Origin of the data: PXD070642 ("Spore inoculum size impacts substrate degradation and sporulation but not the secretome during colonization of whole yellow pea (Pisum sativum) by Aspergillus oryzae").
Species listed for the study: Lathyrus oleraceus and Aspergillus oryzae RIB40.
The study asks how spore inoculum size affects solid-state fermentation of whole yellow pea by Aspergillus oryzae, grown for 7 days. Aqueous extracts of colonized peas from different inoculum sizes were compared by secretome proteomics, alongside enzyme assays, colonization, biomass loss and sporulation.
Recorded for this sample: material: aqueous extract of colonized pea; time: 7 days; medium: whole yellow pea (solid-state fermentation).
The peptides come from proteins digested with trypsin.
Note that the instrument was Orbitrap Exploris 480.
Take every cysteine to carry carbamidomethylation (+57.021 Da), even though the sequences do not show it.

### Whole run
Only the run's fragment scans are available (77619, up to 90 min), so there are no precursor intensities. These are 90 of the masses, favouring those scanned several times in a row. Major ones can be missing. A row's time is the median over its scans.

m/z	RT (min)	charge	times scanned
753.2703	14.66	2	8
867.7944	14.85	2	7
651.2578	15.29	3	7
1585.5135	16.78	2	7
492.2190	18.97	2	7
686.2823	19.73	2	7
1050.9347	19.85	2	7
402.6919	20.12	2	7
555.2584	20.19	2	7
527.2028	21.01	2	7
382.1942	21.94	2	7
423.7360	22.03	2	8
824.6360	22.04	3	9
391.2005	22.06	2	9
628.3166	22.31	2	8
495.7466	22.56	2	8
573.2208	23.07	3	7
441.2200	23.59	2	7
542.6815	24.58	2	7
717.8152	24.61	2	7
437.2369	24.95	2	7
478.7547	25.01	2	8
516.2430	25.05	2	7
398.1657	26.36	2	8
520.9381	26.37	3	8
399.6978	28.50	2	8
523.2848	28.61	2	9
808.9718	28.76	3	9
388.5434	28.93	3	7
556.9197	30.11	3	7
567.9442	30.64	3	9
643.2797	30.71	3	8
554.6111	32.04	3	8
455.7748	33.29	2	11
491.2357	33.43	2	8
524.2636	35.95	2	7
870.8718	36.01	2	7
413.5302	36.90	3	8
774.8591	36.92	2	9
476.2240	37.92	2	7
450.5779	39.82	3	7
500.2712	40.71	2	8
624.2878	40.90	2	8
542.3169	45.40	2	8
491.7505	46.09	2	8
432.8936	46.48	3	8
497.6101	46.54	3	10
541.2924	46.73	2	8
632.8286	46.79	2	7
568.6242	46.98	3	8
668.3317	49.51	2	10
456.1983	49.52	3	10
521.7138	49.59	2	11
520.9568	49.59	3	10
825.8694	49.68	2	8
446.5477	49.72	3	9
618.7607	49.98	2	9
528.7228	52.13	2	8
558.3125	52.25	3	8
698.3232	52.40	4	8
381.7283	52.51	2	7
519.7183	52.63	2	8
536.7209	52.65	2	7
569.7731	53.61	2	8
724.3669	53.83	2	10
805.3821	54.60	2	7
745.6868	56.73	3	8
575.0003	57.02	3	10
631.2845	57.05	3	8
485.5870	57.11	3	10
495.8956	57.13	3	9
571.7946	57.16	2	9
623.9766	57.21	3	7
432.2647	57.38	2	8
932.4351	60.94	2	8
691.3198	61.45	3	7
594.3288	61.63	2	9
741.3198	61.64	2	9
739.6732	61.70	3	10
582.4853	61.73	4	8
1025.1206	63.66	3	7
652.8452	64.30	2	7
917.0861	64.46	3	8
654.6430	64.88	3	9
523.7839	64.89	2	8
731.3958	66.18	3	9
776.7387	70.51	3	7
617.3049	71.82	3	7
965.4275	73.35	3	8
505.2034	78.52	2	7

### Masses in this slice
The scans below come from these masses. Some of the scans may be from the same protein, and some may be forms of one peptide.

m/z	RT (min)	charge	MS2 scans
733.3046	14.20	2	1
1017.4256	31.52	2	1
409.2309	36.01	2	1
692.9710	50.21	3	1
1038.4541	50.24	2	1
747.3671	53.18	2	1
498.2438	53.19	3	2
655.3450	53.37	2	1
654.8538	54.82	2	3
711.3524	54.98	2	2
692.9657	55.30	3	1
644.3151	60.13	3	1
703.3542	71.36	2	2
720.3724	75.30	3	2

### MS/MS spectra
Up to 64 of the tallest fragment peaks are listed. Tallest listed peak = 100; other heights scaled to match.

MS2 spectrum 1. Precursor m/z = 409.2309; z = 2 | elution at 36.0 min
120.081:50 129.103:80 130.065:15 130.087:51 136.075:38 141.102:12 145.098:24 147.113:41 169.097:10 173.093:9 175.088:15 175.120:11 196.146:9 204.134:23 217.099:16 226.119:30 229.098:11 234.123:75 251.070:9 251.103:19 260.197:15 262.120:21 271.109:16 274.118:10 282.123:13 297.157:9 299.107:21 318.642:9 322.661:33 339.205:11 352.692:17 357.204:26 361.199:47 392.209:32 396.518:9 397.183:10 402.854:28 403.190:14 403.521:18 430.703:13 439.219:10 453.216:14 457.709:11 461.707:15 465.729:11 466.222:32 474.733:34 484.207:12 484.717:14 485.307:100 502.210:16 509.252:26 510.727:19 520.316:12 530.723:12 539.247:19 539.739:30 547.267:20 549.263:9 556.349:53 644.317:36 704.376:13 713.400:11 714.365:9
Interpreted peaks: y1 +K (147.113) | y2 +L (260.197) | y4 +PQ (485.307) | y5 +A (556.349) | b2 +NF (262.120) | y1-H2O (129.103) | y1-NH3 (130.087) | a2 (234.123) | internal-APQ (297.157) | internal-PQL (339.205) | imm F (120.081)
Ranked matches:
1) NFAPQLK, 90%
Protein: Glucanase (AO090038000439, Q2U2I8)

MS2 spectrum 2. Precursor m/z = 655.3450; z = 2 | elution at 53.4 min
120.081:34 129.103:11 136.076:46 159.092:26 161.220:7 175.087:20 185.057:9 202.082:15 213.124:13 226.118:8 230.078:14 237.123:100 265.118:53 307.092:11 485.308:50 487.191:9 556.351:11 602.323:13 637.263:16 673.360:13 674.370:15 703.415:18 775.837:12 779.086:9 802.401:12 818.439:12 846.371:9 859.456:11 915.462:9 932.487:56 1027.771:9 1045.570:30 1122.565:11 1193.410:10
Interpreted peaks: y4 (485.308) | y5 +A (556.351) | y6 +F (703.415) | y7 +N[Deamidated] (818.439) | y8 +N (932.487) | y9 +I (1045.570) | b2 +TY (265.118) | y1-H2O (129.103) | y8-NH3 (915.462) | a2 (237.123) | internal-NN[Deamidated]-CO (202.082) | internal-PQ (226.118) | internal-NN[Deamidated] (230.078) | imm F (120.081) | imm Y (136.076)
Ranked matches:
1) TYINN[Deamidated]FAPQLK, 95%
Protein: Glucanase (AO090038000439, Q2U2I8)

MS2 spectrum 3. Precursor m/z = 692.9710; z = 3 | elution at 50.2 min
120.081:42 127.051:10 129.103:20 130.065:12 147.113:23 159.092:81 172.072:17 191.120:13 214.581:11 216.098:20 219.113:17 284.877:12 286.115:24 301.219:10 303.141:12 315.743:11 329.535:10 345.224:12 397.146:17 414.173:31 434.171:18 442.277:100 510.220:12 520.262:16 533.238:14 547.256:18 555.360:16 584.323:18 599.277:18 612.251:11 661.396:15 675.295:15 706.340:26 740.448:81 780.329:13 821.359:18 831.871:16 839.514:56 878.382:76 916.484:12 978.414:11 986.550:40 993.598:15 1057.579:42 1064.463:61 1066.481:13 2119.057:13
Interpreted peaks: y1 +K (147.113) | y4 +CNV (520.262) | y5 +W (706.340) | y6 +D (821.359) | y7 +G (878.382) | y8 +W (1064.463) | y14(2+) (831.871) | b2 +NG (172.072) | b3 +N (286.115) | b4 +Q (414.173) | y1-H2O (129.103) | b4-NH3 (397.146) | b8-NH3 (780.329) | internal-PTGQSQ (599.277) | imm W (159.092)
Ranked matches:
1) NGNQPTGQSQWGDWCNVK as its M+1 isotope, 99%
Protein: Glucanase (AO090038000439, Q2U2I8)

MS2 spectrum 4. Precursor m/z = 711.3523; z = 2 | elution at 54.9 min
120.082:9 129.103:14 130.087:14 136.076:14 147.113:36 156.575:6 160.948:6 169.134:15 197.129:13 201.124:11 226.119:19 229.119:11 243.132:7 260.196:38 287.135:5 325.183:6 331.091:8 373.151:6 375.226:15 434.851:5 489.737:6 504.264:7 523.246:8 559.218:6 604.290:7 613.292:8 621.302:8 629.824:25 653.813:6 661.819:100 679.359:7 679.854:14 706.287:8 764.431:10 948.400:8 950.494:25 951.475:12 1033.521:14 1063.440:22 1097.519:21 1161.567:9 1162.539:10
Interpreted peaks: y1 +K (147.113) | y2 +I (260.196) | y3 +D (375.226) | y4 +E (504.264) | y6 +FL (764.431) | y8 +GE (950.494) | y9 +M[Oxidation] (1097.519) | y10(2+) +Q (613.292) | y11(2+) +P (661.819) | b2 +VP (197.129) | b3 +Q (325.183) | y1-H2O (129.103) | y1-NH3 (130.087) | y9-CH4SO (1033.521) | y10-H2O(2+) (604.290) | y11-CH4SO(2+) (629.824) | a2 (169.134) | p-CH4SO(2+) (679.359) | internal-DI-CO (201.124) | internal-PQ (226.119) | internal-DI (229.119) | internal-LE (243.132) | internal-PQM[Oxidation]GE (559.218) | internal-PQM[Oxidation]GEF (706.287) | imm F (120.082)
Ranked matches:
1) VPQM[Oxidation]GEFLEDIK, 99%
Protein: Glucanase (AO090038000439, Q2U2I8)

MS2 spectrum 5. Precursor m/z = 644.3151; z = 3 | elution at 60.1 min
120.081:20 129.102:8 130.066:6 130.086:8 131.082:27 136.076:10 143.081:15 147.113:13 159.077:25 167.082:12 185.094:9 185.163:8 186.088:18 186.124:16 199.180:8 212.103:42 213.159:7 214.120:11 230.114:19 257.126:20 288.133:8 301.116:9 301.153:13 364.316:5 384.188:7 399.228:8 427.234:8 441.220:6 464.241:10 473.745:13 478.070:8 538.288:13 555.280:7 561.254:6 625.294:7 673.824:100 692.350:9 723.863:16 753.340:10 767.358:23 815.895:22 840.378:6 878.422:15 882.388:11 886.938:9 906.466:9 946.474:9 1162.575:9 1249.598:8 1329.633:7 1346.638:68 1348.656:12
Interpreted peaks: y1 +K (147.113) | y4 +TTD (464.241) | y6 +LD (692.350) | y7 +W (878.422) | y9 +FH (1162.575) | y10 +S (1249.598) | y10(2+) (625.294) | y11 +P (1346.638) | y11(2+) (673.824) | y14(2+) +ANV (815.895) | y16(2+) +AA (886.938) | b2 +AS (159.077) | b3 +A (230.114) | b4 +A (301.153) | y1-H2O (129.102) | y1-NH3 (130.086) | y5-H2O (561.254) | y11-NH3 (1329.633) | b3-H2O (212.103) | a2 (131.082) | internal-AA (143.081) | internal-PS-H2O (167.082) | internal-PS (185.094) | internal-AN (186.088) | internal-NV-CO (186.124) | internal-NV (214.120) | internal-AAN (257.126) | imm F (120.081)
Ranked matches:
1) ASAAANVPSFHWLDTTDK, 99%
Protein: Glucanase (AO090038000439, Q2U2I8)

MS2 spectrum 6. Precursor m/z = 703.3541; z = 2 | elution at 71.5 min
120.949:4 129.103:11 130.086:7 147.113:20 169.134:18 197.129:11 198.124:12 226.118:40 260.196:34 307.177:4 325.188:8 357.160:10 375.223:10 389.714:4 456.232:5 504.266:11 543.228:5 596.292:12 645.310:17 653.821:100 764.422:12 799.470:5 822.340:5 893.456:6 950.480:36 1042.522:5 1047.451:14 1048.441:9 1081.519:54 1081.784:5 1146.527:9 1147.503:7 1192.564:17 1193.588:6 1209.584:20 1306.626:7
Relative to scan 4, this peptide measures about 16.00 Da lighter. Recurring here: scan 4's b2, b3, y1, y2, y3, y4, y6 and y8. Moved by the same mass, divided by the ion's charge: scan 4's y9 to 1081.519, y11(2+) to 653.821.
Interpreted peaks: y1 +K (147.113) | y2 +I (260.196) | y3 +D (375.223) | y4 +E (504.266) | y6 +FL (764.422) | y7 +E (893.456) | y8 +G (950.480) | y9 +M (1081.519) | y10 +Q (1209.584) | y11 +P (1306.626) | y11(2+) (653.821) | b2 +VP (197.129) | b3 +Q (325.188) | b4 +M (456.232) | b10 (1146.527) | y1-H2O (129.103) | y1-NH3 (130.086) | y10-NH3 (1192.564) | y10-H2O(2+) (596.292) | y11-NH3(2+) (645.310) | b3-H2O (307.177) | a2 (169.134) | internal-PQ-CO (198.124) | internal-PQ (226.118) | internal-PQM (357.160)
Ranked matches:
1) VPQMGEFLEDIK, 99%
Protein: Glucanase (AO090038000439, Q2U2I8)

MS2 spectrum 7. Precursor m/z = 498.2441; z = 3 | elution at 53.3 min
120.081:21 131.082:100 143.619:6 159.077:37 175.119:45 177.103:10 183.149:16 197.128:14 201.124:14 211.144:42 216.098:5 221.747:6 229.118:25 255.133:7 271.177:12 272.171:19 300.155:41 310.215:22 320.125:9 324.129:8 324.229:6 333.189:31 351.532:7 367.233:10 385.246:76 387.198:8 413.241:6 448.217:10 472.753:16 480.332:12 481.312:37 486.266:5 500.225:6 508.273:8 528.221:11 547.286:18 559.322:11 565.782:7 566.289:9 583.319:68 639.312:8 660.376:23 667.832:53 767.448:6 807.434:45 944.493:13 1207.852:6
Interpreted peaks: y1 +R (175.119) | y3 +TG (333.189) | y4 +D (448.217) | y5 +V (547.286) | y6 +I (660.376) | y7 +F (807.434) | y8 +H (944.493) | y8(2+) (472.753) | y9(2+) +A (508.273) | y10(2+) +D (565.782) | y11(2+) +F (639.312) | y12(2+) +G (667.832) | b2 +SA (159.077) | b3 +G (216.098) | a2 (131.082) | internal-GFD (320.125) | internal-DAH (324.129) | imm F (120.081)
Ranked matches:
1) SAGFDAHFIVDTGR, 99%
Protein: Glucanase (AO090038000439, Q2U2I8)

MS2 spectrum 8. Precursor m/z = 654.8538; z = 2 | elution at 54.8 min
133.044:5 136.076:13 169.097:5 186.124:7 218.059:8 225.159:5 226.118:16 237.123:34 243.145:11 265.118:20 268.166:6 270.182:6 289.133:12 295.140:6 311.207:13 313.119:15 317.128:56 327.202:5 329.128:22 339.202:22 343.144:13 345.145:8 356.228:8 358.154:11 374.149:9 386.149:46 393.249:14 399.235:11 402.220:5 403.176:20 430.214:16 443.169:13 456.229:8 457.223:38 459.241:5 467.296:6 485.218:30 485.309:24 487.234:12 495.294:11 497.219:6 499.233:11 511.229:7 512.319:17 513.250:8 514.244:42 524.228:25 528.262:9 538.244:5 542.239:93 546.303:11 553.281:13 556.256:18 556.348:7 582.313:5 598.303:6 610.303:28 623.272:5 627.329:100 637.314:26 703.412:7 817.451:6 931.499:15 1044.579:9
Compared with scan 2, the neutral mass is about 0.98 Da lighter. Shared peaks include that scan's b2, y4, y5 and y6. Moved by the same mass: scan 2's y7 to 817.451, y8 to 931.499, y9 to 1044.579.
Interpreted peaks: y4 (485.309) | y5 +A (556.348) | y6 +F (703.412) | y7 +N (817.451) | y8 +N (931.499) | y9 +I (1044.579) | b2 +TY (265.118) | y4-H2O (467.296) | a2 (237.123) | imm Y (136.076)
Ranked matches:
1) TYINNFAPQLK, 90%
Protein: Glucanase (AO090038000439, Q2U2I8)

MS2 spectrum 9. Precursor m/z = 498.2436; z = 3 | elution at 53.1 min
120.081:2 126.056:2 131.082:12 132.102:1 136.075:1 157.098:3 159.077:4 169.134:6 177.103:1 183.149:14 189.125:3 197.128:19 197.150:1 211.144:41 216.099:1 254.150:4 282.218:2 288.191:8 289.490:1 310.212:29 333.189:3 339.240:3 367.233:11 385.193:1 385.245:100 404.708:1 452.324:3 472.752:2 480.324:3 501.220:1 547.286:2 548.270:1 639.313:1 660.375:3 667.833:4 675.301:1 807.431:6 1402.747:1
The same precursor as scan 7 and at about the same time. Shared peaks include scan 7's b3, y3, y5, y6, y7, y8(2+), y11(2+) and y12(2+).
Interpreted peaks: y3 +TGR (333.189) | y5 +VD (547.286) | y6 +I (660.375) | y7 +F (807.431) | y8(2+) +H (472.752) | y11(2+) +FDA (639.313) | y12(2+) +G (667.833) | b2 +SA (159.077) | b3 +G (216.099) | a2 (131.082) | imm F (120.081)
Ranked matches:
1) SAGFDAHFIVDTGR, 90%
Protein: Glucanase (AO090038000439, Q2U2I8)

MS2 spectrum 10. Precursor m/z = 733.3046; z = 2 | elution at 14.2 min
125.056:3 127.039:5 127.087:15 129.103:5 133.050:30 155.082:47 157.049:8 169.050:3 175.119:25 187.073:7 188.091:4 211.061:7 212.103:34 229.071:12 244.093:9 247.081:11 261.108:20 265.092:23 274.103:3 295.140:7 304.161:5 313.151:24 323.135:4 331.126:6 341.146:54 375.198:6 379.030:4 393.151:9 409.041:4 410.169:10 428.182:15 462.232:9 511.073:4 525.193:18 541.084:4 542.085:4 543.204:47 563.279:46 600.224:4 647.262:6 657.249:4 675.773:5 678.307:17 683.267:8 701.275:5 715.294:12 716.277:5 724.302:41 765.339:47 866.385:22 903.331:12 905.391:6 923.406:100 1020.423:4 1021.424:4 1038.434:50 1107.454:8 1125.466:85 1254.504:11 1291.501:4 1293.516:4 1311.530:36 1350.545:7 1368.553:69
Interpreted peaks: y1 +R (175.119) | y2 +E (304.161) | y3 +A (375.198) | y4 +S (462.232) | y5 +T (563.279) | y6 +D (678.307) | y7 +S (765.339) | y8 +T (866.385) | y9 +G (923.406) | y10 +D (1038.434) | y11 +S (1125.466) | y12 +E (1254.504) | y13 +G (1311.530) | y14 +G (1368.553) | b2 +PG (155.082) | b3 +G (212.103) | b4 +E (341.146) | b5 +S (428.182) | b6 +D (543.204) | b7 +G (600.224) | b8 +T (701.275) | b10 +SD (903.331) | b14 (1291.501) | y9-H2O (905.391) | y10-H2O (1020.423) | y11-H2O (1107.454) | y13-H2O (1293.516) | y13-H2O(2+) (647.262) | y14-H2O (1350.545) | y14-H2O(2+) (675.773) | b4-H2O (323.135) | b5-H2O (410.169) | b6-H2O (525.193) | b8-H2O (683.267) | a2 (127.087) | a4 (313.151) | p-H2O(2+) (724.302) | internal-GE (187.073) | internal-GGE (244.093) | internal-GES (274.103) | internal-GGES (331.126) | y10-H2O+i (1021.424)
Ranked matches:
1) PGGESDGTSDTSAER, 99%
Protein: Glucanase (AO090038000439, Q2U2I8)

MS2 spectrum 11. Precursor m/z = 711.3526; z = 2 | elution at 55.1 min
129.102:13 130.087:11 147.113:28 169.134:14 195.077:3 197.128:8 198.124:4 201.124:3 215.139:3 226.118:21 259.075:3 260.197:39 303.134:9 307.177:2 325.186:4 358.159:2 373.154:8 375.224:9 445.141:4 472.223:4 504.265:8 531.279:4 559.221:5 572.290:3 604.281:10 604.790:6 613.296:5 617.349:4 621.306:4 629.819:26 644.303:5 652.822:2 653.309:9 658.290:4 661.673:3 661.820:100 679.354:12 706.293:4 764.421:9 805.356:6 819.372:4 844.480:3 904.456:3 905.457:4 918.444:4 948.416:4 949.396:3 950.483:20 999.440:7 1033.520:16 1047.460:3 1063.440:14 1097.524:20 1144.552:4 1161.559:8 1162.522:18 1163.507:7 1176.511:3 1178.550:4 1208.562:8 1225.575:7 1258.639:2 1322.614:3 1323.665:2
The same precursor as scan 4 and at about the same time. Recurring here: scan 4's y2, y3, y4, y6, y8, y9, y10(2+) and y11(2+).
Interpreted peaks: y1 +K (147.113) | y2 +I (260.197) | y3 +D (375.224) | y4 +E (504.265) | y5 +L (617.349) | y6 +F (764.421) | y8 +GE (950.483) | y9 +M[Oxidation] (1097.524) | y10 +Q (1225.575) | y10(2+) (613.296) | y11 +P (1322.614) | y11(2+) (661.820) | b2 +VP (197.128) | b3 +Q (325.186) | b4 +M[Oxidation] (472.223) | b6 +GE (658.290) | b7 +F (805.356) | b8 +L (918.444) | b10 +ED (1162.522) | y1-H2O (129.102) | y1-NH3 (130.087) | y9-CH4SO (1033.520) | y10-NH3 (1208.562) | y10-H2O(2+) (604.281) | y10-NH3(2+) (604.790) | y11-CH4SO (1258.639) | y11-CH4SO(2+) (629.819) | y11-H2O(2+) (652.822) | y11-NH3(2+) (653.309) | b3-H2O (307.177) | a2 (169.134) | p-CH4SO(2+) (679.354) | internal-PQ-CO (198.124) | internal-PQ (226.118) | internal-LED (358.159) | internal-PQM[Oxidation] (373.154) | internal-PQM[Oxidation]GE (559.221)
Ranked matches:
1) VPQM[Oxidation]GEFLEDIK, 99%
Protein: Glucanase (AO090038000439, Q2U2I8)

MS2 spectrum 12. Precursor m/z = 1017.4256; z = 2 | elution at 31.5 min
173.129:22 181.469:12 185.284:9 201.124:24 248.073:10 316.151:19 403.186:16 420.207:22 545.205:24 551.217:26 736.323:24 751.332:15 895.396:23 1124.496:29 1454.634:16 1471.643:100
Interpreted peaks: y4 (551.217) | y6 +TV (751.332) | y8 +GS (895.396) | y10 +TQ (1124.496) | y13 +PSY (1471.643) | y13(2+) (736.323) | b2 +SI (201.124) | b3 +D (316.151) | b4 +S (403.186) | y13-NH3 (1454.634) | b5-H2O (545.205) | a2 (173.129) | internal-SC (248.073)
Ranked matches:
1) SIDSCPSYTQGSTVCDEK, 90%
Protein: Glucanase (AO090038000439, Q2U2I8)

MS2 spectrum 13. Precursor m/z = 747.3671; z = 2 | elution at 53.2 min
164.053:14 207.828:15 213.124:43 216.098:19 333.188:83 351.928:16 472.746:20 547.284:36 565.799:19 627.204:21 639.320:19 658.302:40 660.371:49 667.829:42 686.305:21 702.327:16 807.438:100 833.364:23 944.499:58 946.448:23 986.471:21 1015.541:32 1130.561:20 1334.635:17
Interpreted peaks: y3 +TGR (333.188) | y5 +VD (547.284) | y6 +I (660.371) | y7 +F (807.438) | y8 +H (944.499) | y8(2+) (472.746) | y9 +A (1015.541) | y10 +D (1130.561) | y11(2+) +F (639.320) | y12 +G (1334.635) | y12(2+) (667.829) | b3 +SAG (216.098) | b8 (833.364) | b9 +I (946.448)
Ranked matches:
1) SAGFDAHFIVDTGR as its M+1 isotope, 99%
Protein: Glucanase (AO090038000439, Q2U2I8)

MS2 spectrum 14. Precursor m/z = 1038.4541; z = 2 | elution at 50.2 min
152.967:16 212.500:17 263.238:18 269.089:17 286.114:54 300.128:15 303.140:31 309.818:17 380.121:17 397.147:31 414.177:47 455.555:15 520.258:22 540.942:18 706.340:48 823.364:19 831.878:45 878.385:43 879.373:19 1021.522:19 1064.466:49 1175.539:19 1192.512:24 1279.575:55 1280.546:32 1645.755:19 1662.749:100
Interpreted peaks: y4 (520.258) | y5 +W (706.340) | y7 +GD (878.385) | y8 +W (1064.466) | y9 +Q (1192.512) | y10 +S (1279.575) | y14 (1662.749) | y14(2+) (831.878) | b3 +NGN (286.114) | b4 +Q (414.177) | y14-NH3(2+) (823.364) | b3-NH3 (269.089) | b4-NH3 (397.147)
Ranked matches:
1) NGNQPTGQSQWGDWCNVK, 90%
Protein: Glucanase (AO090038000439, Q2U2I8)

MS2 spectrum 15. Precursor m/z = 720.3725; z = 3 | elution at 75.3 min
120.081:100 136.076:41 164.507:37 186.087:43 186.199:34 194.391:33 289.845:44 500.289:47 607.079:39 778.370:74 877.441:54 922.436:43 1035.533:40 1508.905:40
Interpreted peaks: y4 (500.289) | y6 +YD (778.370) | y7 +V (877.441) | b2 +NA (186.087) | b11 (922.436) | b12 +I (1035.533) | imm F (120.081) | imm Y (136.076)
Ranked matches:
1) NAAGANPPTAGIFVVYDLPDR as its M+1 isotope, 90%
Protein: Glucanase (AO090038000439, Q2U2I8)

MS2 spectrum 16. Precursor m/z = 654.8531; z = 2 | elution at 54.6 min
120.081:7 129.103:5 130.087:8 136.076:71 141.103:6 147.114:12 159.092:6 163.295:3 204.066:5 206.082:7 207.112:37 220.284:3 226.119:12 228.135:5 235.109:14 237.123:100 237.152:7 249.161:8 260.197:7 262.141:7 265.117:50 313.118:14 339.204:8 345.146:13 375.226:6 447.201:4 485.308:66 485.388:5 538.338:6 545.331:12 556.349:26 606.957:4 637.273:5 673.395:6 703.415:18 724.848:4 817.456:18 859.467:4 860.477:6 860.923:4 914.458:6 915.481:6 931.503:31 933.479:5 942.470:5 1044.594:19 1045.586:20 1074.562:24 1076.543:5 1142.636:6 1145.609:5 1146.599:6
Same precursor as scan 8 and at about the same time. Shared peaks include that scan's b2, y4, y5, y6, y7, y8 and y9.
Interpreted peaks: y1 +K (147.114) | y2 +L (260.197) | y4 +PQ (485.308) | y5 +A (556.349) | y6 +F (703.415) | y7 +N (817.456) | y8 +N (931.503) | y9 +I (1044.594) | b2 +TY (265.117) | y1-H2O (129.103) | y1-NH3 (130.087) | y8-NH3 (914.458) | a2 (237.123) | internal-PQ (226.119) | internal-IN (228.135) | internal-PQL (339.204) | internal-NNFA (447.201) | imm F (120.081) | imm Y (136.076)
Ranked matches:
1) TYINNFAPQLK, 99%
Protein: Glucanase (AO090038000439, Q2U2I8)

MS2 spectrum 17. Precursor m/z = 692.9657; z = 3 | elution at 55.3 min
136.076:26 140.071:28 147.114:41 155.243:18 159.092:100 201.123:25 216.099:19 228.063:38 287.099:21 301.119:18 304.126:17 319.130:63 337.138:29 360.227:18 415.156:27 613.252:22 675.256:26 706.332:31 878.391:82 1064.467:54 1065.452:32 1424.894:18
Compared with scan 14, the neutral mass is about 0.98 Da heavier. The peaks in common include scan 14's y5, y7 and y8. Shifted by that mass: scan 14's b3 to 287.099, b4 to 415.156.
Interpreted peaks: y1 +K (147.114) | y3 +NV (360.227) | y5 +WC (706.332) | y7 +GD (878.391) | y8 +W (1064.467) | b3 +N[Deamidated]GN (287.099) | b4 +Q (415.156) | b6 +PT (613.252) | internal-QS (216.099) | imm W (159.092)
Ranked matches:
1) N[Deamidated]GNQPTGQSQWGDWCNVK, 75%
2) NGN[Deamidated]QPTGQSQWGDWCNVK, 10%
The peaks do not settle the modification site.
Protein: Glucanase (AO090038000439, Q2U2I8)

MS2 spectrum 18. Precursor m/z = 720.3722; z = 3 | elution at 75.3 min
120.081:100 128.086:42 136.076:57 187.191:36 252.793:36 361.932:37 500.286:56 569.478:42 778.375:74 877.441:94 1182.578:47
Interpreted peaks: y4 (500.286) | y6 +YD (778.375) | y7 +V (877.441) | b13 (1182.578) | imm F (120.081) | imm Y (136.076)
Ranked matches:
1) NAAGANPPTAGIFVVYDLPDR as its M+1 isotope, 60%
2) none of these, 40%
Protein: Glucanase (AO090038000439, Q2U2I8), if the peptide is right

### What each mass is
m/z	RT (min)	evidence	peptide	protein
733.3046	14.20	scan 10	PGGESDGTSDTSAER	Glucanase (Q2U2I8)
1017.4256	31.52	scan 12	SIDSCPSYTQGSTVCDEK	Glucanase (Q2U2I8)
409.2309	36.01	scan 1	NFAPQLK	Glucanase (Q2U2I8)
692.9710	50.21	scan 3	NGNQPTGQSQWGDWCNVK as its M+1 isotope	Glucanase (Q2U2I8)
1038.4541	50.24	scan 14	NGNQPTGQSQWGDWCNVK	Glucanase (Q2U2I8)
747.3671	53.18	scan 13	SAGFDAHFIVDTGR as its M+1 isotope	Glucanase (Q2U2I8)
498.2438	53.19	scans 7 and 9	SAGFDAHFIVDTGR	Glucanase (Q2U2I8)
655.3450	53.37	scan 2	TYINN[Deamidated]FAPQLK	Glucanase (Q2U2I8)
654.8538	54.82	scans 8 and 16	TYINNFAPQLK	Glucanase (Q2U2I8)
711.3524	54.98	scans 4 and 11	VPQM[Oxidation]GEFLEDIK	Glucanase (Q2U2I8)
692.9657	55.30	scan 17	N[Deamidated]GNQPTGQSQWGDWCNVK (site uncertain)	Glucanase (Q2U2I8)
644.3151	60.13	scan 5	ASAAANVPSFHWLDTTDK	Glucanase (Q2U2I8)
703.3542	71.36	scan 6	VPQMGEFLEDIK	Glucanase (Q2U2I8)
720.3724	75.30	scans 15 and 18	NAAGANPPTAGIFVVYDLPDR as its M+1 isotope	Glucanase (Q2U2I8)

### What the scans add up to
- Scans 1, 2, 3, 4, 5, 6, 7, 8, 9, 10, 11, 12, 13, 14, 15, 16 and 17: 9 peptides of Glucanase (AO090038000439, Q2U2I8). These scans cover residues 171-200, 203-223, 359-419 and 444-458 of its 494 residues. Scan 18 may belong here too.